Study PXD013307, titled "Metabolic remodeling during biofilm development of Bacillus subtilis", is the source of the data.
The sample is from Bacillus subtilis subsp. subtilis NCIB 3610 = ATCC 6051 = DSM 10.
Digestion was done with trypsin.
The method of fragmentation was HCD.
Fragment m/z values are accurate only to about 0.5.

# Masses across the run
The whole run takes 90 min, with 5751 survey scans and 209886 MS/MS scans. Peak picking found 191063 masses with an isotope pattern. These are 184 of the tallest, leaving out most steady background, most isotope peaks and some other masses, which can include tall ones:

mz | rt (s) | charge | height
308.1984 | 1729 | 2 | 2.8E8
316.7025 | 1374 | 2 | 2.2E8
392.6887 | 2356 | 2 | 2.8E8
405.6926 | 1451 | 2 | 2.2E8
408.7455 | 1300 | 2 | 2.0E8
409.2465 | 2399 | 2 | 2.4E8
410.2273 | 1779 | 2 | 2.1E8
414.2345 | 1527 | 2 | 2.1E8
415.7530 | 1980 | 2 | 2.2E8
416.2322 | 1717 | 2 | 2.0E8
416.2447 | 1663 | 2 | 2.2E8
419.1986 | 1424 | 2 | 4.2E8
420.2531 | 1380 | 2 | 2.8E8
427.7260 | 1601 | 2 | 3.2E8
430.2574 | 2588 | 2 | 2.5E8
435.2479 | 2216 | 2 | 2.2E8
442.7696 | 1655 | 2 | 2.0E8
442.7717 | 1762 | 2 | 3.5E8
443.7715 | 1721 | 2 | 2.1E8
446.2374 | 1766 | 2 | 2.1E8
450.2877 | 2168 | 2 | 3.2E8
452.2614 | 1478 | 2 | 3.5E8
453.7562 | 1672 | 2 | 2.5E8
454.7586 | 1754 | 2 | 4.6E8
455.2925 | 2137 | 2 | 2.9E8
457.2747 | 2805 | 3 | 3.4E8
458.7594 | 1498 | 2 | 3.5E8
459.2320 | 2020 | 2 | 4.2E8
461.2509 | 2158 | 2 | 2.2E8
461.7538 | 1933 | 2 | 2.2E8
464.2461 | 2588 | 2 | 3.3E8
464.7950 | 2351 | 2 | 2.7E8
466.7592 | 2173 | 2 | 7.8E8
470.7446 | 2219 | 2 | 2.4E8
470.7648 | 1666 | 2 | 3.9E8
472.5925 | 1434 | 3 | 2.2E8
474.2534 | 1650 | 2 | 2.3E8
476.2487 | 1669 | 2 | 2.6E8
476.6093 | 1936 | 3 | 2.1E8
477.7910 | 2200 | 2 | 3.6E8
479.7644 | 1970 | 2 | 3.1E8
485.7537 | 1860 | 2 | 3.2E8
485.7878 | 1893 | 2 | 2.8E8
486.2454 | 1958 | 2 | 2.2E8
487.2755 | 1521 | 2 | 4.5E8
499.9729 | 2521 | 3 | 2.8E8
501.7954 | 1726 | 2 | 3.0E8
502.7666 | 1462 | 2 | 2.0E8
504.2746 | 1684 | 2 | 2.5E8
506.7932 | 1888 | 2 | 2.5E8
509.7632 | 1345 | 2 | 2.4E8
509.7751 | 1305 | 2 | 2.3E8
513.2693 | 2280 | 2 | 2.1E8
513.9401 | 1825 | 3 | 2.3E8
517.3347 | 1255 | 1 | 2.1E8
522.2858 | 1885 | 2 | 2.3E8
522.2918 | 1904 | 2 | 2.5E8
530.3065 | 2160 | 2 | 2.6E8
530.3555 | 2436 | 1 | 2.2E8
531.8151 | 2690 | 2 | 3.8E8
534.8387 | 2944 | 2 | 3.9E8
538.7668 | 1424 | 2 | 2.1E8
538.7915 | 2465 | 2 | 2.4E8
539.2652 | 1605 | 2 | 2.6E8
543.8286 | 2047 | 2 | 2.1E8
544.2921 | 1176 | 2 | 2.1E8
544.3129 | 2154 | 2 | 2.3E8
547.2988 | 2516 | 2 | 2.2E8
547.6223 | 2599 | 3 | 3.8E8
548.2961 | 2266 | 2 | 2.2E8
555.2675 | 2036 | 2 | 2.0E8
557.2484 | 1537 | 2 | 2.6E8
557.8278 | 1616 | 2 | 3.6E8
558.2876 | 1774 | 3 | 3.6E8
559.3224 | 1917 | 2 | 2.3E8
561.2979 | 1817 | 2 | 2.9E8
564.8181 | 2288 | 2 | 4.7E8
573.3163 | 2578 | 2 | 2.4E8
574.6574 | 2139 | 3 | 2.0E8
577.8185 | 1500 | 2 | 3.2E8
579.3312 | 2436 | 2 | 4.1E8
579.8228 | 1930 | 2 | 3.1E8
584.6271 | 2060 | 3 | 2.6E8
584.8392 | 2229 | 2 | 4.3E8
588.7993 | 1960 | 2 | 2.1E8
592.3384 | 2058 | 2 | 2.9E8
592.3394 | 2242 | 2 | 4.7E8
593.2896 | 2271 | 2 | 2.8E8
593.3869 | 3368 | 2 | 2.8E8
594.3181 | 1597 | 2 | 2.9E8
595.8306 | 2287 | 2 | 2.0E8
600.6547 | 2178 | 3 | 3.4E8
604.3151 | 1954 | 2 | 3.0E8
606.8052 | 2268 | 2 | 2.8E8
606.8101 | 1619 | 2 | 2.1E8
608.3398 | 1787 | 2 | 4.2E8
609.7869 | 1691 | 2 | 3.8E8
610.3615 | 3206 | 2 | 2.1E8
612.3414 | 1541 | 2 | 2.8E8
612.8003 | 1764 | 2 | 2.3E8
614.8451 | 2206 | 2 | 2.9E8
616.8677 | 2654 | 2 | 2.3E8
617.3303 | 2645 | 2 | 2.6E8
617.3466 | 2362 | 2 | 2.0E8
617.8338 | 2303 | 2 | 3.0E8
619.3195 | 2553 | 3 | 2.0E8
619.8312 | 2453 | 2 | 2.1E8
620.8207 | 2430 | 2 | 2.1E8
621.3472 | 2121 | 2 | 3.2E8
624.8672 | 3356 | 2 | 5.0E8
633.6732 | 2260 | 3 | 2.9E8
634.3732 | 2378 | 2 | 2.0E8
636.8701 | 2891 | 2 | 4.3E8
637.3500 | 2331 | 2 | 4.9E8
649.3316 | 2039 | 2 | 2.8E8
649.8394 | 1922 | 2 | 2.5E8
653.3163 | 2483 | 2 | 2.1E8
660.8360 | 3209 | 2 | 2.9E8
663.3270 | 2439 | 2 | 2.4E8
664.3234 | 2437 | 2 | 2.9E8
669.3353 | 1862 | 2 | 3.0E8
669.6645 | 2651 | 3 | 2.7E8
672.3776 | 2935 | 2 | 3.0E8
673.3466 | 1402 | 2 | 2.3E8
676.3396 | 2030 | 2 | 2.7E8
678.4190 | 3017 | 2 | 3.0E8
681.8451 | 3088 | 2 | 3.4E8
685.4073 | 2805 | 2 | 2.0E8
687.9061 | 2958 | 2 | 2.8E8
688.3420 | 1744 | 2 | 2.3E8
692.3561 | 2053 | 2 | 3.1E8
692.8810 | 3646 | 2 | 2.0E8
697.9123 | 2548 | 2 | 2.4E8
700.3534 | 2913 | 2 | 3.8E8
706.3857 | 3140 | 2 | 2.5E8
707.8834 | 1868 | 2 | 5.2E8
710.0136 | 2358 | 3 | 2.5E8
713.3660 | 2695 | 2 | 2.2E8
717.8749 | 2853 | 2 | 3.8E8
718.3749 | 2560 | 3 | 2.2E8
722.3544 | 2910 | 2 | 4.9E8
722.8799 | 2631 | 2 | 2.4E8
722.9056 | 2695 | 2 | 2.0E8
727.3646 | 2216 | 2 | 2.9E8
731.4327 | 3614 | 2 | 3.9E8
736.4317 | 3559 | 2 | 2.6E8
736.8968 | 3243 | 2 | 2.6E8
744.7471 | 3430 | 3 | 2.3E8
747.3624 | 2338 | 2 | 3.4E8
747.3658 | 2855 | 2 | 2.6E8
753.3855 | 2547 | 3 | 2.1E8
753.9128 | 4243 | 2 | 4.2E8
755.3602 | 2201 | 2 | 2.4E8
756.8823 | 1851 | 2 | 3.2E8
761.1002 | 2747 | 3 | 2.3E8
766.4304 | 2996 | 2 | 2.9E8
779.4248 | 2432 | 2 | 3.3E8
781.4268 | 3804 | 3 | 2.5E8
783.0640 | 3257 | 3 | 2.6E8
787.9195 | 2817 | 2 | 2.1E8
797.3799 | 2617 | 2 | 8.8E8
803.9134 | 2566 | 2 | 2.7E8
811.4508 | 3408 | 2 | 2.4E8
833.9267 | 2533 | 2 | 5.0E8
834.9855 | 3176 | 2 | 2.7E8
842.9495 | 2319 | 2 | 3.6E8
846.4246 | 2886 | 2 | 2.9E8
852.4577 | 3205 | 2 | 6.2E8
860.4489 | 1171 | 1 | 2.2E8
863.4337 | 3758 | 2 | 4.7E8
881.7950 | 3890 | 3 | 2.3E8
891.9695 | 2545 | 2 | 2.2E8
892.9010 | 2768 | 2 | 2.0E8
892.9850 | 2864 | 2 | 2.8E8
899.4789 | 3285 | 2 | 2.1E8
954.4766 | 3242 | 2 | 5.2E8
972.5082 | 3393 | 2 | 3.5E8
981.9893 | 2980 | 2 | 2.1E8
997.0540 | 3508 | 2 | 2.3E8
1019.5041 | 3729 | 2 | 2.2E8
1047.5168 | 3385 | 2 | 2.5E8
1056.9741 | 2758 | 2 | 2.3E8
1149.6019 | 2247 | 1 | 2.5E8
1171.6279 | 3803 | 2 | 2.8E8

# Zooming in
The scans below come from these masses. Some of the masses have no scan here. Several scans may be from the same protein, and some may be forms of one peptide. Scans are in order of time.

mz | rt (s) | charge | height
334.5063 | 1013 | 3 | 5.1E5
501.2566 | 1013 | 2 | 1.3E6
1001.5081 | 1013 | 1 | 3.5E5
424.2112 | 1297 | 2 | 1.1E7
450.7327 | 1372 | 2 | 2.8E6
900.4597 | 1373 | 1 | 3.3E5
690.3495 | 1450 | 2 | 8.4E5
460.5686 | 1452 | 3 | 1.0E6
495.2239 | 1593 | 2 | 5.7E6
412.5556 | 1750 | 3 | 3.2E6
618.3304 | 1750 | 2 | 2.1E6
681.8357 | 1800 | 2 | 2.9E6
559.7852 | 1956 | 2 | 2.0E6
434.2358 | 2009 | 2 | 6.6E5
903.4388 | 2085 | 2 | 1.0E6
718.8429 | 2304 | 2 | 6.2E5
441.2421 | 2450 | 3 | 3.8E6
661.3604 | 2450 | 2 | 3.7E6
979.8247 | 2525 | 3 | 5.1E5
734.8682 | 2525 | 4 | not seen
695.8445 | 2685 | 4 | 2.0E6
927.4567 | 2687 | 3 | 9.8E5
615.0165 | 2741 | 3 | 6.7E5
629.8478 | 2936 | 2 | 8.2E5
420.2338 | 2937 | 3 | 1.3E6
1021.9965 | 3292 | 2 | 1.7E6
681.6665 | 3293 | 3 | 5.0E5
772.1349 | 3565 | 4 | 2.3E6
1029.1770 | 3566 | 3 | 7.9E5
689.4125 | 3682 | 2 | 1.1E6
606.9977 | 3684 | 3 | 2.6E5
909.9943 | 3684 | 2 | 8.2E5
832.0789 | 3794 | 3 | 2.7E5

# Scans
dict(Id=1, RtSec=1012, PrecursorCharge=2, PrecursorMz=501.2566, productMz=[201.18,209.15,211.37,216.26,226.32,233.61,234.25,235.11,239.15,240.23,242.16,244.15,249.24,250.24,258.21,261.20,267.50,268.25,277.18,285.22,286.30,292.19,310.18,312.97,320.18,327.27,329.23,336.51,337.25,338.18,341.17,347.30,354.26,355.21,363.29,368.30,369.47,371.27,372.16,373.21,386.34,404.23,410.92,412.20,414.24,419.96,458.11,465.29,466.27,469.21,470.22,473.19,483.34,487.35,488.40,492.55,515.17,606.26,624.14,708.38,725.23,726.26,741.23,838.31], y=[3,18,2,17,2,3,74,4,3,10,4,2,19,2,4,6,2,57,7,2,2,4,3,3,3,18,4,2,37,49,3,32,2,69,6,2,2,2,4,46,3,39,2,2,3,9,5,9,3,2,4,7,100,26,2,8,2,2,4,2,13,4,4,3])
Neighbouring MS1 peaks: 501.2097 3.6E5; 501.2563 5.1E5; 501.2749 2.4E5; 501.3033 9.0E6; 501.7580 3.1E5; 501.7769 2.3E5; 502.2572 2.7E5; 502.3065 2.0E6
Peptide matches: {"YLTHPENK": "very high, 98%"}
Source protein: Plipastatin synthase subunit C (ppsC, P39847)
Annotated peaks:
mz,ion
487.35,y4
249.24,a2
725.23,y6
419.96,y7(2+)
492.55,prec-H2O(2+)
277.18,b2
261.20,y2
726.26,y6 iso1
470.22,y4-NH3
372.16,y3-H2O
515.17,b4
469.21,y4-H2O
606.26,y5-H2O
488.40,y4 iso1

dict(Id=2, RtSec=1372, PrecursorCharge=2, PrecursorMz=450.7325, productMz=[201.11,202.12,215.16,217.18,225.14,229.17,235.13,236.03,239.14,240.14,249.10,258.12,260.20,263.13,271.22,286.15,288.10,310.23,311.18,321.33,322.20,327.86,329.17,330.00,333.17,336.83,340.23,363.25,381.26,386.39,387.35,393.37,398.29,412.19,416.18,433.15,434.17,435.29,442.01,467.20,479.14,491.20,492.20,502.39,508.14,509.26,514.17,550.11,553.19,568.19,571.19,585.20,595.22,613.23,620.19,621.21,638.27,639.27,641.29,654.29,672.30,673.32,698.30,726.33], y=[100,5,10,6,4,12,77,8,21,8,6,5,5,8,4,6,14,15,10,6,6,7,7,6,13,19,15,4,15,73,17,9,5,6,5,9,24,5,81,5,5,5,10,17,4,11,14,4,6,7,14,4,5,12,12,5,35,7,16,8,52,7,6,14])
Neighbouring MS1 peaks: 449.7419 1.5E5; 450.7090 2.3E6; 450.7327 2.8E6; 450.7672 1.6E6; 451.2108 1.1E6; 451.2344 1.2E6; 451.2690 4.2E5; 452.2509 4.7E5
Peptide matches: {"DITHTWK": "very high, 98%"}
Source protein: Plipastatin synthase subunit C (ppsC, P39847)
Annotated peaks:
mz,ion
201.11,a2
442.01,prec-H2O(2+)
672.30,y5
434.17,y3
336.83,y5(2+)
726.33,a6
571.19,y4
333.17,y2
229.17,b2
393.37,y6(2+)
654.29,y5-H2O
568.19,b5
673.32,y5 iso1
286.15,y4(2+)
553.19,y4-H2O
467.20,b4
416.18,y3-H2O
435.29,y3 iso1

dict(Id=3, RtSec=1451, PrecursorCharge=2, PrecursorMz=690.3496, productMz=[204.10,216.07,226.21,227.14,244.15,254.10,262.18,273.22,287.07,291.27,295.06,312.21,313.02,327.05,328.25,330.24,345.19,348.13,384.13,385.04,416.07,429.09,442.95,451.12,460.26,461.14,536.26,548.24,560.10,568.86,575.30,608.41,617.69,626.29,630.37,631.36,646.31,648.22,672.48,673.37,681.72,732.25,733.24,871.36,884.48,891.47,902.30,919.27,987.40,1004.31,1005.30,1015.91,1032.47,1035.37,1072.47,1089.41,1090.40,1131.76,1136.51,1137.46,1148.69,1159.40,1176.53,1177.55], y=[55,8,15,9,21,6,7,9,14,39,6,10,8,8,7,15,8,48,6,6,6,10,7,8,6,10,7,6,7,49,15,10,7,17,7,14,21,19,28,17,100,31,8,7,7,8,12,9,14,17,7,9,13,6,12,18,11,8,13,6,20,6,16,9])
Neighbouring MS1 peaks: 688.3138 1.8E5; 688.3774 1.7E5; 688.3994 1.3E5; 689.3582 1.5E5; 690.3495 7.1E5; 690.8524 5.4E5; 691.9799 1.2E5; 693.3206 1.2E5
Peptide matches: {"QDTFRPSSLGSGK": "very high, 99%"}
Source protein: Plipastatin synthase subunit C (ppsC, P39847)
Annotated peaks:
mz,ion
681.72,prec-H2O(2+)
204.10,y2
568.86,y11(2+)
348.13,y4
291.27,y3
732.25,y8
244.15,b2
648.22,b5
1089.41,b10
626.29,y12(2+)
1176.53,b11
631.36,b5-NH3
1032.47,b9
1136.51,y11
902.30,b8-NH3
1072.47,b10-NH3
1090.40,b10 iso1
461.14,y5
919.27,b8
1177.55,b11 iso1
327.05,b3-H2O
733.24,y8 iso1
345.19,b3
216.07,a2
891.47,a8
630.37,b5-H2O
871.36,y9-NH3
548.24,y6
460.26,b8(2+)
1137.46,y11 iso1
1159.40,b11-NH3
1035.37,y10

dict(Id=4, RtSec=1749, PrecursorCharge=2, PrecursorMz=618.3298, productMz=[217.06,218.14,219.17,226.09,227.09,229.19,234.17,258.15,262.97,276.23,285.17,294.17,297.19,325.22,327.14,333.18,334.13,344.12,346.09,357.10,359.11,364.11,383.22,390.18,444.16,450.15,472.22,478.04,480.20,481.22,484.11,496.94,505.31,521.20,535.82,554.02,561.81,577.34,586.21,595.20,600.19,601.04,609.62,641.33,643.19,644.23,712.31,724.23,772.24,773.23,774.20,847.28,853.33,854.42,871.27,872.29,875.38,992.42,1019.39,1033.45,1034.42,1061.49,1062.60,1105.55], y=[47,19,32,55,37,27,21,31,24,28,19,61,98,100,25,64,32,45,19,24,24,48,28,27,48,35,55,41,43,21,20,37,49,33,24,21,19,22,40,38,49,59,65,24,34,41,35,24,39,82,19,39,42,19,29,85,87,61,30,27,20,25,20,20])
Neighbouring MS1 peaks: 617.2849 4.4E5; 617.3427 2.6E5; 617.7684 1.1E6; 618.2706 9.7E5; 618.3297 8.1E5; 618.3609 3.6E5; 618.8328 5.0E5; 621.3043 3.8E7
Peptide matches: {"LIREEAYWR": "very high, 99%"}
Source protein: Plipastatin synthase subunit C (ppsC, P39847)
Annotated peaks:
mz,ion
875.38,b7
609.62,prec-H2O(2+)
505.31,y7(2+)
853.33,y6
595.20,y4
712.31,b6
383.22,b3
1061.49,b8
641.33,b5
724.23,y5
1105.55,y8-NH3
1062.60,b8 iso1
854.42,y6 iso1
561.81,y8(2+)

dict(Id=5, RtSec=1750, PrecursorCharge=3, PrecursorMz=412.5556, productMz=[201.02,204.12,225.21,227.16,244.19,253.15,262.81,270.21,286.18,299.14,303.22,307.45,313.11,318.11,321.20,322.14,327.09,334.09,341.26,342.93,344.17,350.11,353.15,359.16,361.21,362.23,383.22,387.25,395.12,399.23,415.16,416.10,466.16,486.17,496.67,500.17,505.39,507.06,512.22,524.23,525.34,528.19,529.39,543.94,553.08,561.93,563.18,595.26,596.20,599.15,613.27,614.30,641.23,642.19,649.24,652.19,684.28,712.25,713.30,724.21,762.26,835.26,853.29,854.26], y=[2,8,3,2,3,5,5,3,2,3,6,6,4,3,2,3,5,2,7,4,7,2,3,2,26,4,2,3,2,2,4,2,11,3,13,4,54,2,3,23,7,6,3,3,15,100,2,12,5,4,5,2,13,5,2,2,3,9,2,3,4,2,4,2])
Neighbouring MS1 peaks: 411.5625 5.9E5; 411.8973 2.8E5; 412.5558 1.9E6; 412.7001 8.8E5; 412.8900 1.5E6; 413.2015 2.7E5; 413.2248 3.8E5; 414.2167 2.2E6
Same neutral mass as scan 4, at another charge and at about the same time. Recurring here: that scan's b3, b5, b6, y4, y5, y6, y7(2+) and y8(2+).
Peptide matches: {"LIREEAYWR": "very high, 99%"}
Source protein: Plipastatin synthase subunit C (ppsC, P39847)
Annotated peaks:
mz,ion
561.93,y8(2+)
505.39,y7(2+)
361.21,y2
524.23,y3
553.08,y8-H2O(2+) or y8-NH3(2+)
641.23,b5
496.67,y7-NH3(2+) or y7-H2O(2+)
595.26,y4
712.25,b6
344.17,y2-NH3
525.34,y3 iso1
642.19,b5 iso1
596.20,y4 iso1
853.29,y6
362.23,y2 iso1
512.22,b4
724.21,y5
383.22,b3
713.30,b6 iso1
854.26,y6 iso1
227.16,b2

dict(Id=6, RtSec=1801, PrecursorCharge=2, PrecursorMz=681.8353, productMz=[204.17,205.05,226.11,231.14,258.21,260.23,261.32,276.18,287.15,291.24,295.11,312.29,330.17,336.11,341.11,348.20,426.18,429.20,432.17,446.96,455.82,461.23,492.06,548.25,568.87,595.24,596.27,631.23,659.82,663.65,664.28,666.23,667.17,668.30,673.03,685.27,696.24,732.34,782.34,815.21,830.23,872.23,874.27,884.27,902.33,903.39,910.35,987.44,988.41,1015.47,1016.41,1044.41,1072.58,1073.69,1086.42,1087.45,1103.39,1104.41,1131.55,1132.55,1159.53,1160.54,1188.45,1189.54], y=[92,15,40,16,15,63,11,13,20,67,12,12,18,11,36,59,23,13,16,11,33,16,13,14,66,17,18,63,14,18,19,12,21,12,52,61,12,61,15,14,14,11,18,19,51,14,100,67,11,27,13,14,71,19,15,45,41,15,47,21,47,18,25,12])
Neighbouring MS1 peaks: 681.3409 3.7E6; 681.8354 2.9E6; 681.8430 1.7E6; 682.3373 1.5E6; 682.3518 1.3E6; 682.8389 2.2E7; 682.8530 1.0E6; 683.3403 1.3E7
Against scan 3, the neutral mass is about 17.03 Da lighter. Shared peaks include that scan's y2, y3, y4, y5, y6, y8 and y11(2+). Shifted by that mass: that scan's b5 to 631.23, b8 to 902.33, b9 to 1015.47, b10 to 1072.58, b11 to 1159.53.
Peptide matches: {"[-17.0265]-QDTFRPSSLGSGK": "very high, 99%"}
Source protein: Plipastatin synthase subunit C (ppsC, P39847)
Annotated peaks:
mz,ion
204.17,y2
1072.58,b10
291.24,y3
568.87,y11(2+)
631.23,b5
732.34,y8
348.20,y4
673.03,prec-H2O(2+)
902.33,b8
1159.53,b11
1015.47,b9
1073.69,b10 iso1
330.17,y4-H2O
1160.54,b11 iso1
461.23,y5
815.21,b7
548.25,y6
903.39,b8 iso1
1016.41,b9 iso1

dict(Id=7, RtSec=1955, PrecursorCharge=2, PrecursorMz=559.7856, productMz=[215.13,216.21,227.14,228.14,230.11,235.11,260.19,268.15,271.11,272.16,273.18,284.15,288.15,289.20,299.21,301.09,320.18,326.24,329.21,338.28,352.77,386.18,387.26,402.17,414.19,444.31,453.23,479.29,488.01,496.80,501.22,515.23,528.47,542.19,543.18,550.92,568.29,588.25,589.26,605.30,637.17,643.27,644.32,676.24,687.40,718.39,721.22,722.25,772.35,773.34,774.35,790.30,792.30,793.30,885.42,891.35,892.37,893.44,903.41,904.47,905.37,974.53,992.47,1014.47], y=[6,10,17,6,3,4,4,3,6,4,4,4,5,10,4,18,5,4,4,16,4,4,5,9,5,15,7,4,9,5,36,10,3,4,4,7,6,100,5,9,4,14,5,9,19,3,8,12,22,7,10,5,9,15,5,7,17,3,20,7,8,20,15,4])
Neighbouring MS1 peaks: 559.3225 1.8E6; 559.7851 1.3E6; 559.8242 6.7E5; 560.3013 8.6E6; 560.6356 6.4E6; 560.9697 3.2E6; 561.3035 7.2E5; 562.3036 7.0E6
Peptide matches: {"NTMEQLINR": "high, 90%"}
Source protein: Plipastatin synthase subunit C (ppsC, P39847)
Annotated peaks:
mz,ion
772.35,y6
903.41,y7
643.27,y5
289.20,y2
515.23,y4
216.21,b2
402.17,y3
904.47,y7 iso1
773.34,y6 iso1
271.11,y2-H2O
885.42,y7-H2O
644.32,y5 iso1

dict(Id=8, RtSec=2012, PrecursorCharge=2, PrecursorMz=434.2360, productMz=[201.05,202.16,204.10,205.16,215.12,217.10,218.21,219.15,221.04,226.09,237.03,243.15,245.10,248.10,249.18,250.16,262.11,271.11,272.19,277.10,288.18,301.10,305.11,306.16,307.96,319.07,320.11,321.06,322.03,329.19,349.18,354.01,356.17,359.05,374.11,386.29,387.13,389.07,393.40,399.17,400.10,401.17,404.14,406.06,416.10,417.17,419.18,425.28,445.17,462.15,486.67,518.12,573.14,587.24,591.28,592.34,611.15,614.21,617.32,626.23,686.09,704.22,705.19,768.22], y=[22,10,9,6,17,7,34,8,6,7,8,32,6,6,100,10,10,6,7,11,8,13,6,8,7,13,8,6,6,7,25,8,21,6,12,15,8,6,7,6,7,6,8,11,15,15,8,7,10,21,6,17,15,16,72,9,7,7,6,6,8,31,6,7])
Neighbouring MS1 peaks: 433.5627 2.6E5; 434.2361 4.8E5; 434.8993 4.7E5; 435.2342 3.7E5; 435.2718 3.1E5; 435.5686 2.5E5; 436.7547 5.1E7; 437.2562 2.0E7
Peptide matches: {"YIELMAK": "moderate, 80%", "YLELMAK": "very low, 5%"}
Source protein: 3'-5' exonuclease DinG (dinG, P54394) (or a close relative)
Annotated peaks, assuming the first:
mz,ion
249.18,a2
591.28,y5
218.21,y2
704.22,y6
349.18,y3
201.05,y2-NH3
462.15,y4
277.10,b2
406.06,b3
445.17,y4-NH3
592.34,y5 iso1
705.19,y6 iso1

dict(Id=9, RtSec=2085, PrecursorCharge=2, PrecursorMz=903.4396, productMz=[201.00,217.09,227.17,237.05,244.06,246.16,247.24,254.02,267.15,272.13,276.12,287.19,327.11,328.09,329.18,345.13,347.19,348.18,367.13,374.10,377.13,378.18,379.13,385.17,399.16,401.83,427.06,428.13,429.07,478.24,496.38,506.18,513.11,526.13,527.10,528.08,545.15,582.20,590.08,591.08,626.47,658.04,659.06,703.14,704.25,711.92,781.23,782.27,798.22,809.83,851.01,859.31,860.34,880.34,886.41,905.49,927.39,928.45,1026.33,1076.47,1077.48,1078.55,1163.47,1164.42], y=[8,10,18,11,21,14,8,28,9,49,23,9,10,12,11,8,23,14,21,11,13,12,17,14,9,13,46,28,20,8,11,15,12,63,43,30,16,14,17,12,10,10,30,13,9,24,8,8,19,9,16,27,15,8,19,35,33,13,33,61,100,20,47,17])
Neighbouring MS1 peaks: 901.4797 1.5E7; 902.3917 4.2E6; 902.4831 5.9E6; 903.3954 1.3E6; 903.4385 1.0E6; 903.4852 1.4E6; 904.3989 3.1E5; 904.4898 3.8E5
Peptide matches: {"SIQDTGQPEFIQDTAR": "very high, 99%"}
Source protein: 3'-5' exonuclease DinG (dinG, P54394)
Annotated peaks:
mz,ion
1076.47,y9
427.06,b4-NH3
347.19,y3
545.15,b5
246.16,y2
201.00,b2

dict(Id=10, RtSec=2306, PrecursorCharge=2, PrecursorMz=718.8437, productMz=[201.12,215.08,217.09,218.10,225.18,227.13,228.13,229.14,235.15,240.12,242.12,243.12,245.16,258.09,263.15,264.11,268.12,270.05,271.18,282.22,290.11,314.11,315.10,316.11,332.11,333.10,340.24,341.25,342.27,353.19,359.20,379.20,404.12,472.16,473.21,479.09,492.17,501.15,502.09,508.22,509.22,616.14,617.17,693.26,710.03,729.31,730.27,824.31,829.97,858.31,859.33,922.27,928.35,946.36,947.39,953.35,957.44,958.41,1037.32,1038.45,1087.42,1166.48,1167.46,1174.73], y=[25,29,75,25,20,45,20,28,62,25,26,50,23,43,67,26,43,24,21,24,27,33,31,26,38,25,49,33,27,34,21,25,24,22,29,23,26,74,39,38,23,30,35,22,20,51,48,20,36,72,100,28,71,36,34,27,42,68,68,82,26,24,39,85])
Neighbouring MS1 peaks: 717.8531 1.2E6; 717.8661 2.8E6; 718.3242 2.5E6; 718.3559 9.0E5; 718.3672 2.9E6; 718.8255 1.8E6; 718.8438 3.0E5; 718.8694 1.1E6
Peptide matches: {"EQIIEMSAMAADK": "high, 90%"}
Source protein: Plipastatin synthase subunit C (ppsC, P39847)
Annotated peaks:
mz,ion
258.09,b2
353.19,b3-H2O
953.35,y9
1087.42,b10-NH3
240.12,b2-H2O
404.12,y4
245.16,y2-NH3
693.26,y7
824.31,y8
710.03,prec-H2O(2+)

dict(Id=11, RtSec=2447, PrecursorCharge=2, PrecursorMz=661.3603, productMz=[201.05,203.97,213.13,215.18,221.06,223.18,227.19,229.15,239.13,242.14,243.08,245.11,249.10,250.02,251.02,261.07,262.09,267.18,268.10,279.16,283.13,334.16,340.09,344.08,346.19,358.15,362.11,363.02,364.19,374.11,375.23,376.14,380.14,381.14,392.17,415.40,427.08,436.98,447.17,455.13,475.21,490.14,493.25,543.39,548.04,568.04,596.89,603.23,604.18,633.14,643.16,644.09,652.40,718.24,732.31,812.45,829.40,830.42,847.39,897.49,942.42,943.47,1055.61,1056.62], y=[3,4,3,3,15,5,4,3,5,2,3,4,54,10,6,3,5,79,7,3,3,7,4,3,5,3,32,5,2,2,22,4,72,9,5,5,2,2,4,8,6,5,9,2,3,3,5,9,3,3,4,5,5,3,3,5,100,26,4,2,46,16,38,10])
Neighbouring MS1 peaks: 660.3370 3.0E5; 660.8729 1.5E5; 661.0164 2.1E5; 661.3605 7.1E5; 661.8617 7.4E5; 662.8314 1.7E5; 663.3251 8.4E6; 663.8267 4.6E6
Peptide matches: {"EHILPELDISR": "very high, 99%"}
Source protein: Plipastatin synthase subunit C (ppsC, P39847)
Annotated peaks:
mz,ion
829.40,y7
267.18,b2
380.14,b3
249.10,b2-H2O
942.42,y8
1055.61,y9
362.11,b3-H2O
830.42,y7 iso1
375.23,y3
943.47,y8 iso1
1056.62,y9 iso1
381.14,b3 iso1
493.25,b4
603.23,y5
475.21,b4-H2O
812.45,y7-NH3
363.02,b3-H2O iso1
239.13,a2
490.14,y4
262.09,y2
245.11,y2-NH3
376.14,y3 iso1
604.18,y5 iso1
732.31,y6

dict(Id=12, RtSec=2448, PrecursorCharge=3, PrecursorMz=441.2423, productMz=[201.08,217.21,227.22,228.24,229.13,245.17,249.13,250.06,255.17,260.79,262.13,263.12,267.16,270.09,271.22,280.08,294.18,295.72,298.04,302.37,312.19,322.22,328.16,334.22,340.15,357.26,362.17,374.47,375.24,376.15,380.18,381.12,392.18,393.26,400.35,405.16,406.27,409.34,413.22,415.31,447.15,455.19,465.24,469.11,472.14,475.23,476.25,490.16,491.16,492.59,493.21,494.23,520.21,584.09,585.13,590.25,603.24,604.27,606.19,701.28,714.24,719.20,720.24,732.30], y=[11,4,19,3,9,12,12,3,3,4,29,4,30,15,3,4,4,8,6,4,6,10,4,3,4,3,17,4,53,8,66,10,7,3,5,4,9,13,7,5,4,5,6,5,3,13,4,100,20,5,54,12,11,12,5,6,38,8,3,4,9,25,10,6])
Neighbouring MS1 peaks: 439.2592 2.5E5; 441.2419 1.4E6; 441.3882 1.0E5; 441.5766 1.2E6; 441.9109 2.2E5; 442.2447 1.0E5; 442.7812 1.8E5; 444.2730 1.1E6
The same neutral mass as scan 11, in a different charge state and at about the same time. Recurring here: scan 11's b2, b3, b4, y2, y3, y4, y5 and y6.
Peptide matches: {"EHILPELDISR": "very high, 99%"}
Source protein: Plipastatin synthase subunit C (ppsC, P39847)
Annotated peaks:
mz,ion
490.16,y4
380.18,b3
493.21,b4
375.24,y3
603.24,y5
267.16,b2
262.13,y2
719.20,b6
491.16,y4 iso1
362.17,b3-H2O
475.23,b4-H2O
245.17,y2-NH3
494.23,b4 iso1
249.13,b2-H2O
720.24,b6 iso1
381.12,b3 iso1
295.72,b5(2+)
604.27,y5 iso1
376.15,y3 iso1
732.30,y6
590.25,b5
415.31,y7(2+)
476.25,b4-H2O iso1

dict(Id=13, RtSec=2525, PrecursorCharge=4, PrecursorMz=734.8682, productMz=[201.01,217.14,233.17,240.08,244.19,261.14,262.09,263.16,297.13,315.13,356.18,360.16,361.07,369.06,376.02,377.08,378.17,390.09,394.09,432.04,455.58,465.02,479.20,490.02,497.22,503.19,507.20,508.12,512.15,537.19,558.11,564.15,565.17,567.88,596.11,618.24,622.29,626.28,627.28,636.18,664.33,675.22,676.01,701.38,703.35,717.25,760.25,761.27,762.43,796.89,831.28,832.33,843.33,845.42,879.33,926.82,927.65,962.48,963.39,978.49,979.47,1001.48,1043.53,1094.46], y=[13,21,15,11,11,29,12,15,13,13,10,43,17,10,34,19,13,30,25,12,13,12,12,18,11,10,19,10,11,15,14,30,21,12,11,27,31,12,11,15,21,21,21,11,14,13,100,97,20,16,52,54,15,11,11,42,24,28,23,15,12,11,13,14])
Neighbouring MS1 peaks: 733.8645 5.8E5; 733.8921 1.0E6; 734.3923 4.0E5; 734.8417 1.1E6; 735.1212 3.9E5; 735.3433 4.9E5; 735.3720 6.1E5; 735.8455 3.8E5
Peptide matches: {"SVEEQQAAELPYEIPHHVNIDFSKR": "high, 95%"}
Source protein: Plipastatin synthase subunit C (ppsC, P39847)
Annotated peaks:
mz,ion
926.82,y15(2+)
390.09,y3
490.02,y8(2+)
796.89,y13(2+)
843.33,b8
978.49,y8
537.19,y4
979.47,y8 iso1
701.38,b6
879.33,y7

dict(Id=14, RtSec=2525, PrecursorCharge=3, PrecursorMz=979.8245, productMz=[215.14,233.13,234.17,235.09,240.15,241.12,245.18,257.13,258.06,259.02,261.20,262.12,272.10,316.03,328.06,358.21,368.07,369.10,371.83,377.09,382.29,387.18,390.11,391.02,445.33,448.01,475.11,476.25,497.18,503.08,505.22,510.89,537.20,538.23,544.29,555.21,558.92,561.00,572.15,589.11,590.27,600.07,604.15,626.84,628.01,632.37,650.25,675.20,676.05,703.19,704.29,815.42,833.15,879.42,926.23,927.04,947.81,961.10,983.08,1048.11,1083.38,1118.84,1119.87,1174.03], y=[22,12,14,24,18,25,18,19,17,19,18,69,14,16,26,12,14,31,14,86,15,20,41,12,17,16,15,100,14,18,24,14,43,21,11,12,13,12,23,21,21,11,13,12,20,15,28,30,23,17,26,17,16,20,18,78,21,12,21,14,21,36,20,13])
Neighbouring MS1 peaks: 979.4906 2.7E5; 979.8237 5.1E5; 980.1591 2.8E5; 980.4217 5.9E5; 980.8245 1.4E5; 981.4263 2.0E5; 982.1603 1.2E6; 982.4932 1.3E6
Peptide matches: {"SVEEQQAAELPYEIPHHVNIDFSKR isolated at M+1": "moderate, 80%"}
Source protein: Plipastatin synthase subunit C (ppsC, P39847), if the peptide is right
Annotated peaks:
mz,ion
537.20,y4
390.11,y3
1118.84,y19(2+)
983.08,y16(2+)
1083.38,y18(2+)
879.42,y7
445.33,b4
316.03,b3
626.84,y10(2+)
555.21,b5-H2O
391.02,y3 iso1

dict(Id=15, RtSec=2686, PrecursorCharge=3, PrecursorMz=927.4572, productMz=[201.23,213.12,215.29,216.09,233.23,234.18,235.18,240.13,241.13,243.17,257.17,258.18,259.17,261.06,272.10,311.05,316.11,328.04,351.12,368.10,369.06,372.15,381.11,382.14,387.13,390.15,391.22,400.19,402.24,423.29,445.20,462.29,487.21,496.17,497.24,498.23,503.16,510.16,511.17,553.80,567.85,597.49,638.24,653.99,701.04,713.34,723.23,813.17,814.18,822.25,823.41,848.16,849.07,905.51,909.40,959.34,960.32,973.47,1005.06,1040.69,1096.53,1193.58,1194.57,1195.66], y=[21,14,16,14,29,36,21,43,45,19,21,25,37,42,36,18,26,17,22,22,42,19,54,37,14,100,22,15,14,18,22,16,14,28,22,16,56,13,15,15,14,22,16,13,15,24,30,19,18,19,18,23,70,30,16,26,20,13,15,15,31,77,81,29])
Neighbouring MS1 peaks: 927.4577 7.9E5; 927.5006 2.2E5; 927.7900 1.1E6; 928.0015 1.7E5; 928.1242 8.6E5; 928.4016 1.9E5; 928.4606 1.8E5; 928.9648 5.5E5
Compared with scan 13, the neutral mass is about 156.09 Da lighter. Shifted by that mass: that scan's y3 to 234.18 (y2 here), y4 to 381.11 (y3 here), y7 to 723.23 (y6 here), y8 to 822.25 (y7 here).
Peptide matches: {"SVEEQQAAELPYEIPHHVNIDFSK": "very high, 99%"}
Source protein: Plipastatin synthase subunit C (ppsC, P39847)
Annotated peaks:
mz,ion
1193.58,y10
381.11,y3
234.18,y2
1096.53,y9
723.23,y6
496.17,y4
959.34,y8
316.11,b3
445.20,b4
597.49,y10(2+)
822.25,y7
1040.69,y18(2+)
1005.06,y17(2+)
653.99,y11(2+) or b17(3+)

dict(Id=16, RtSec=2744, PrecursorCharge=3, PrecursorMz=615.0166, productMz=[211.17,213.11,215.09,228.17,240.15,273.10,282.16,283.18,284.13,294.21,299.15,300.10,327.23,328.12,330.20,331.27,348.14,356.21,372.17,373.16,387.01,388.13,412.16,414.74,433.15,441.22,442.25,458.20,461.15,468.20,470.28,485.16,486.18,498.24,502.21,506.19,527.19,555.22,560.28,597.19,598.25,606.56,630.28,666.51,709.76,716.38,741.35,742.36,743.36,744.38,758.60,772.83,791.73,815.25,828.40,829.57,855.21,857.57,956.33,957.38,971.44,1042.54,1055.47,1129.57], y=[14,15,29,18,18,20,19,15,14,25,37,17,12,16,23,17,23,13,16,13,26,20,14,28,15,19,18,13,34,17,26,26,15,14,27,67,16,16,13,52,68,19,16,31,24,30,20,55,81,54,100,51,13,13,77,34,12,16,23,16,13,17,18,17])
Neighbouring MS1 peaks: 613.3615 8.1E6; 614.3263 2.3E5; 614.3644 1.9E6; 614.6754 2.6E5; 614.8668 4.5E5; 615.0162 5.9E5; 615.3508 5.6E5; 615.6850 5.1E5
Peptide matches: {"KGIGGSDASVILGLNKWK": "very low, 30%"}
Source protein: Phage-related protein (B4122_2540, A0AAP1E1N3), if the peptide is right
Annotated peaks:
mz,ion
598.25,b7-NH3
772.83,y15(2+)
299.15,b3
461.15,y3
716.38,y13(2+)
282.16,b3-NH3
356.21,b4
971.44,y8

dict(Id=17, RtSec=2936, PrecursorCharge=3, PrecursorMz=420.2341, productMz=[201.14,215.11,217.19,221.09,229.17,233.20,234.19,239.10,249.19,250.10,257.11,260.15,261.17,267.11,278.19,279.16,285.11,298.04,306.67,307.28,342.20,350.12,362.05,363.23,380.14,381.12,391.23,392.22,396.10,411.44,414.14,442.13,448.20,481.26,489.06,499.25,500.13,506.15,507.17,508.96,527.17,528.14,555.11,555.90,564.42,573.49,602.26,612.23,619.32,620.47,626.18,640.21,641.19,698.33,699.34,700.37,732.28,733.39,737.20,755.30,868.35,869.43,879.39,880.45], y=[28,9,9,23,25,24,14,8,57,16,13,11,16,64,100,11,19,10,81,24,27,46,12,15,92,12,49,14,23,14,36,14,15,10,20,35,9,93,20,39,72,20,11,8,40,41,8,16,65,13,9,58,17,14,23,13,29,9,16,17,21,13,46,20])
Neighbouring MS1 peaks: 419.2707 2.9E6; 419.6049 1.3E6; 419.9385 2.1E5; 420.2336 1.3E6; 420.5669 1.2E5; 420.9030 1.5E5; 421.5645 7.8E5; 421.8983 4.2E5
Peptide matches: {"IEHFLLDIMK": "very high, 99%"}
Source protein: Plipastatin synthase subunit C (ppsC, P39847)
Annotated peaks:
mz,ion
278.19,y2
506.15,y4
380.14,b3
527.17,b4
619.32,y5
640.21,b5
391.23,y3
879.39,y7
573.49,y9(2+)
508.96,y8(2+)
414.14,prec-H2O(3+)
732.28,y6
868.35,b7
528.14,b4 iso1
880.45,y7 iso1
507.17,y4 iso1
641.19,b5 iso1
392.22,y3 iso1
620.47,y5 iso1
869.43,b7 iso1
362.05,b3-H2O
381.12,b3 iso1
733.39,y6 iso1
215.11,a2
602.26,y5-NH3

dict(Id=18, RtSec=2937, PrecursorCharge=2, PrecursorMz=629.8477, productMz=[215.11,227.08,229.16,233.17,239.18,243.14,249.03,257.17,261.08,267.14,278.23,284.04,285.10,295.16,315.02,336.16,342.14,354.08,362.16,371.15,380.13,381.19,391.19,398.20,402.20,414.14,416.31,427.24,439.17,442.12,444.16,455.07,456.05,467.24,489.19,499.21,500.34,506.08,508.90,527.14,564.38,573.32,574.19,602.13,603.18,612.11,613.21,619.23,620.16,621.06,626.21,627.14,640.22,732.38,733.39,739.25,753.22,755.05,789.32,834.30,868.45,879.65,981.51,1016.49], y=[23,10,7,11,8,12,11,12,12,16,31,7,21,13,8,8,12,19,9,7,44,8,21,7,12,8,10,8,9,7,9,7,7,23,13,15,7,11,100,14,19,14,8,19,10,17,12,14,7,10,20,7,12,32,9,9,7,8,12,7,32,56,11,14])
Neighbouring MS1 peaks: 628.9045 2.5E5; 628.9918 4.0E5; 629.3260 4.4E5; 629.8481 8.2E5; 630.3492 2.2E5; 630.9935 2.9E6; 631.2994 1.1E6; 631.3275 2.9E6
Same neutral mass as scan 17, at another charge and at about the same time. Shared peaks include scan 17's y2, y3, y4, y5, y6, y7, y8(2+) and y9(2+).
Peptide matches: {"IEHFLLDIMK": "very high, 99%"}
Source protein: Plipastatin synthase subunit C (ppsC, P39847)
Annotated peaks:
mz,ion
508.90,y8(2+)
879.65,y7
380.13,b3
868.45,b7
732.38,y6
278.23,y2
215.11,a2
391.19,y3
499.21,a4
1016.49,y8
573.32,y9(2+)
619.23,y5
527.14,b4
489.19,y4-NH3
640.22,b5
243.14,b2
261.08,y2-NH3
506.08,y4
981.51,b8
621.06,prec-H2O(2+)
733.39,y6 iso1
362.16,b3-H2O
381.19,b3 iso1
620.16,y5 iso1

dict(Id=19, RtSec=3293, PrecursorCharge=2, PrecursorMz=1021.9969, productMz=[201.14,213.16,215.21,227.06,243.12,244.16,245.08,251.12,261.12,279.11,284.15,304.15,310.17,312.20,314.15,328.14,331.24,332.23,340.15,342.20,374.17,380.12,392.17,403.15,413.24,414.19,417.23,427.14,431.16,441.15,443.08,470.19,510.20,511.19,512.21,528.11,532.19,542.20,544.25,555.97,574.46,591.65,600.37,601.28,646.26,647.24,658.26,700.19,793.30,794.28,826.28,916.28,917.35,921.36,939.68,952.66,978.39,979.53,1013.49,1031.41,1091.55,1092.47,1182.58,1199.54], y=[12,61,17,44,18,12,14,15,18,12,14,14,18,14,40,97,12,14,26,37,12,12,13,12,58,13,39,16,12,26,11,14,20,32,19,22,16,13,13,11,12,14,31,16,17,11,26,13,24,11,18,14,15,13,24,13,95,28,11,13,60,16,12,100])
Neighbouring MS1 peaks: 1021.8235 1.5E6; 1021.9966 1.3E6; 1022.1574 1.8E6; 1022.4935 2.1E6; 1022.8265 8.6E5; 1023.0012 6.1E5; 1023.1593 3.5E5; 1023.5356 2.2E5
Peptide matches: {"TPEISFNYLGQFNDIER": "very high, 99%"}
Source protein: Plipastatin synthase subunit C (ppsC, P39847)
Annotated peaks:
mz,ion
328.14,b3
978.39,y8
1091.55,y9
413.24,a4
417.23,y3
979.53,y8 iso1
441.15,b4
793.30,y6
528.11,b5
510.20,b5-H2O
310.17,b3-H2O
646.26,y5
1092.47,y9 iso1
532.19,y4
304.15,y2
921.36,y7
794.28,y6 iso1

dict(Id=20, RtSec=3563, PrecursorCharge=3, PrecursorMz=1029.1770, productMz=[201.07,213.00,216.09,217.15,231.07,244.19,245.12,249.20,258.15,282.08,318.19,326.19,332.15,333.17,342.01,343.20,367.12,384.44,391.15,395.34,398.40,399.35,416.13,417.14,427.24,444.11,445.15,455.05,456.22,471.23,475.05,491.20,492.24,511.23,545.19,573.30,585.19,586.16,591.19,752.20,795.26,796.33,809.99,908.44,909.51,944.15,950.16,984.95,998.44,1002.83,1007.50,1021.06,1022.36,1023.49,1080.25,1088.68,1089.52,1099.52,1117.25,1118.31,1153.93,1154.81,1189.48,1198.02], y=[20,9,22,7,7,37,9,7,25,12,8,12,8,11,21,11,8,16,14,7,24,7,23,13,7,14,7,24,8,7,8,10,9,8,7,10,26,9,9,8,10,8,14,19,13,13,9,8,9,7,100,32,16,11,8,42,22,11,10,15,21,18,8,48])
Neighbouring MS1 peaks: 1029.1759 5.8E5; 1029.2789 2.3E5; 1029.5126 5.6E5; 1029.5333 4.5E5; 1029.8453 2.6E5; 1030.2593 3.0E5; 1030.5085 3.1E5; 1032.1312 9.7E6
Peptide matches: {"TVGWFTSMYPALISFENHRDELGTSVK": "very high, 99%"}
Source protein: Plipastatin synthase subunit C (ppsC, P39847)
Annotated peaks:
mz,ion
1007.50,y18(2+)
1198.02,y21(2+)
1088.68,y19(2+)
258.15,b3
416.13,y4-H2O or a4
1153.93,y20(2+)
201.07,b2
809.99,y14(2+)
444.11,b4
333.17,y3
491.20,y5
573.30,b5-H2O
591.19,b5
511.23,y13(3+)
367.12,y7(2+)

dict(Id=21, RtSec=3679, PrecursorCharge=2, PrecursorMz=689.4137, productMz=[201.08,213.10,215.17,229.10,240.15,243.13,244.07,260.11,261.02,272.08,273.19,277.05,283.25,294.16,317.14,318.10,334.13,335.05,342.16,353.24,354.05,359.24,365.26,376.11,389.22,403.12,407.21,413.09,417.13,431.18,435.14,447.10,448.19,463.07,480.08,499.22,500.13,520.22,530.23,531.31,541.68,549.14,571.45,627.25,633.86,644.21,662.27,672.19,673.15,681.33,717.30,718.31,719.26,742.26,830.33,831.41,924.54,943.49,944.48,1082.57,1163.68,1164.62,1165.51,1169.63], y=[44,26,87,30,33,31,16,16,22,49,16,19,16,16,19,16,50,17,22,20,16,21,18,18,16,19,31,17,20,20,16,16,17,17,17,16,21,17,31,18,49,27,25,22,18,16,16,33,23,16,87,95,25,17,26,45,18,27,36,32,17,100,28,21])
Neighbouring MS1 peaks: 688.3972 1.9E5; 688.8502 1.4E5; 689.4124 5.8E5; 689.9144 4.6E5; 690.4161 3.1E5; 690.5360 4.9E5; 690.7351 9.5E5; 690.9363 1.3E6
Peptide matches: {"TIGYLIPAALFAK": "very high, 99%"}
Source protein: 3'-5' exonuclease DinG (dinG, P54394)
Annotated peaks:
mz,ion
215.17,b2
717.30,y7
272.08,b3
530.23,b5-H2O
943.49,y9
549.14,y5
830.33,y8
359.24,y7(2+)
417.13,b4-H2O
365.26,y3
520.22,a5
1163.68,y11
435.14,b4

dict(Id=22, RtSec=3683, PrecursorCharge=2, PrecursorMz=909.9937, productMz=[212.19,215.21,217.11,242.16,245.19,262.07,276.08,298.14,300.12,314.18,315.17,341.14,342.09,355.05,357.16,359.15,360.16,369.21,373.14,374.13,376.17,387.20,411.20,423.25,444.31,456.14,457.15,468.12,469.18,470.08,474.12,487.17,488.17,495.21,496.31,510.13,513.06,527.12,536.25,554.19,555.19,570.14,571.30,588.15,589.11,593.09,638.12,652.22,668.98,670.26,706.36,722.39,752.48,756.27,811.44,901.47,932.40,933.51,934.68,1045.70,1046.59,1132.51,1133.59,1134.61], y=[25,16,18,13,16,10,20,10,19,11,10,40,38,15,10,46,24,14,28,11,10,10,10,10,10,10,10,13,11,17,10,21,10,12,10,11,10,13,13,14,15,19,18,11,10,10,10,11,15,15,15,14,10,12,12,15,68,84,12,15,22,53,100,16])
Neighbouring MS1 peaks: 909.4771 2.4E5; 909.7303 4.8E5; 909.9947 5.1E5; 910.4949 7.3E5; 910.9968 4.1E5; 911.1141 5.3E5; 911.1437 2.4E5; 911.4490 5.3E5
Peptide matches: {"NPFQTVSLPEAVLTFR": "very high, 99%"}
Source protein: 3'-5' exonuclease DinG (dinG, P54394)
Annotated peaks:
mz,ion
932.40,y8
1132.51,y10
359.15,b3
341.14,b3-H2O
212.19,b2
487.17,b4
570.14,b5-H2O
470.08,b4-NH3
1045.70,y9
706.36,y6
670.26,b6-NH3
536.25,y4
756.27,b7-H2O
588.15,b5
423.25,y3

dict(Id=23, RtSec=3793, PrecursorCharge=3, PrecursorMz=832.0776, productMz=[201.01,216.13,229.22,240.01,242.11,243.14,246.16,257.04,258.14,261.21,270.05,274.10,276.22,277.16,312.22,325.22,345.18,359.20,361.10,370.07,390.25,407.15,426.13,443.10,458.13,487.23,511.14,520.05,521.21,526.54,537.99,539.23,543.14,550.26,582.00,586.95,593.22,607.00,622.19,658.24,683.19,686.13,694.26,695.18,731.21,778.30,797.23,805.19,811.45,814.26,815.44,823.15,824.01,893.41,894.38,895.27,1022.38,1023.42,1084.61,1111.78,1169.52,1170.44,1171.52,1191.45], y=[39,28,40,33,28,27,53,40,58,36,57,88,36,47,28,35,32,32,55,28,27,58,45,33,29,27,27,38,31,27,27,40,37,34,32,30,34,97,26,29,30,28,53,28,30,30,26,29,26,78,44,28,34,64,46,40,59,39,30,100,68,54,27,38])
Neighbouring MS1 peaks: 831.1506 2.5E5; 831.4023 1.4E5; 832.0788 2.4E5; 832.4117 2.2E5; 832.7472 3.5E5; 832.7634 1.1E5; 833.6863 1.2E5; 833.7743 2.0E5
Peptide matches: {"LC[+57.0215]SMLTHLQQLFEAQSSLMEK": "very high, 99%"}
Source protein: 3'-5' exonuclease DinG (dinG, P54394)
Annotated peaks:
mz,ion
607.00,b10(2+)
274.10,b2
1169.52,y10
893.41,y8
1022.38,y9
407.15,y3
361.10,b3
1170.44,y10 iso1
694.26,y6
246.16,a2
894.38,y8 iso1
1023.42,y9 iso1
1191.45,y20(2+)
276.22,y2
1084.61,b9
695.18,y6 iso1

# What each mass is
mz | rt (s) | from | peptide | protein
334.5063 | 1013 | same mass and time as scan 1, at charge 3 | YLTHPENK | ppsC
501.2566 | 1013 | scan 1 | YLTHPENK | ppsC
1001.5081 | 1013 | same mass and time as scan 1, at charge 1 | YLTHPENK | ppsC
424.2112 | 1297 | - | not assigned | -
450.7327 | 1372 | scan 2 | DITHTWK | ppsC
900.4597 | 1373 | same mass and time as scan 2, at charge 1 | DITHTWK | ppsC
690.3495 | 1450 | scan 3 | QDTFRPSSLGSGK | ppsC
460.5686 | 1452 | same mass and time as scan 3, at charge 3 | QDTFRPSSLGSGK | ppsC
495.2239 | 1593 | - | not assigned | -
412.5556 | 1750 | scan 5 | LIREEAYWR | ppsC
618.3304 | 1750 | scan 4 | LIREEAYWR | ppsC
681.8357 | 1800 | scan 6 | [-17.0265]-QDTFRPSSLGSGK | ppsC
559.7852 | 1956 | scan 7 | NTMEQLINR | ppsC
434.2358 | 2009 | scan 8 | YIELMAK (I or L uncertain) | dinG (or a close relative)
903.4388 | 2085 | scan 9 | SIQDTGQPEFIQDTAR | dinG
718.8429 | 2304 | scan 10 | EQIIEMSAMAADK | ppsC
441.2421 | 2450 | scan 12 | EHILPELDISR | ppsC
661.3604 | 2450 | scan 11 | EHILPELDISR | ppsC
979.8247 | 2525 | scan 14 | SVEEQQAAELPYEIPHHVNIDFSKR isolated at M+1 (uncertain) | ppsC, if the peptide is right
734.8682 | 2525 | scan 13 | SVEEQQAAELPYEIPHHVNIDFSKR | ppsC
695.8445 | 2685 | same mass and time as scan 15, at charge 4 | SVEEQQAAELPYEIPHHVNIDFSK | ppsC
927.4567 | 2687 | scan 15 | SVEEQQAAELPYEIPHHVNIDFSK | ppsC
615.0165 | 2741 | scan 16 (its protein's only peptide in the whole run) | KGIGGSDASVILGLNKWK (only a guess) | Phage-related protein (A0AAP1E1N3), if the peptide is right (rests on one peptide)
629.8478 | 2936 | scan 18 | IEHFLLDIMK | ppsC
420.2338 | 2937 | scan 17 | IEHFLLDIMK | ppsC
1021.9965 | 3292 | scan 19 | TPEISFNYLGQFNDIER | ppsC
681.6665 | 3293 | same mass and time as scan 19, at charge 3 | TPEISFNYLGQFNDIER | ppsC
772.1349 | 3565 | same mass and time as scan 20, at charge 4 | TVGWFTSMYPALISFENHRDELGTSVK | ppsC
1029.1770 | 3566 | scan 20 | TVGWFTSMYPALISFENHRDELGTSVK | ppsC
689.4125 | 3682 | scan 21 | TIGYLIPAALFAK | dinG
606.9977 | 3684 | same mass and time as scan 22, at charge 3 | NPFQTVSLPEAVLTFR | dinG
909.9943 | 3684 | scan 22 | NPFQTVSLPEAVLTFR | dinG
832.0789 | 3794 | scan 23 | LC[+57.0215]SMLTHLQQLFEAQSSLMEK | dinG

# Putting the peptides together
- Scans 1, 2, 3, 4, 5, 6, 7, 10, 11, 12, 13, 15, 17, 18, 19 and 20: 12 peptides of Plipastatin synthase subunit C (ppsC, P39847). These scans cover residues 2273-2306, 2364-2401, 2422-2429, 2436-2472, 2474-2486 and 2502-2520 of its 2555 residues. Scan 14 may belong here too.
- Scans 8, 9, 21, 22 and 23: 5 peptides of 3'-5' exonuclease DinG (dinG, P54394). These scans cover residues 291-303, 577-597, 729-751 and 858-873 of its 931 residues. 1 of the peptides could also come from a close relative.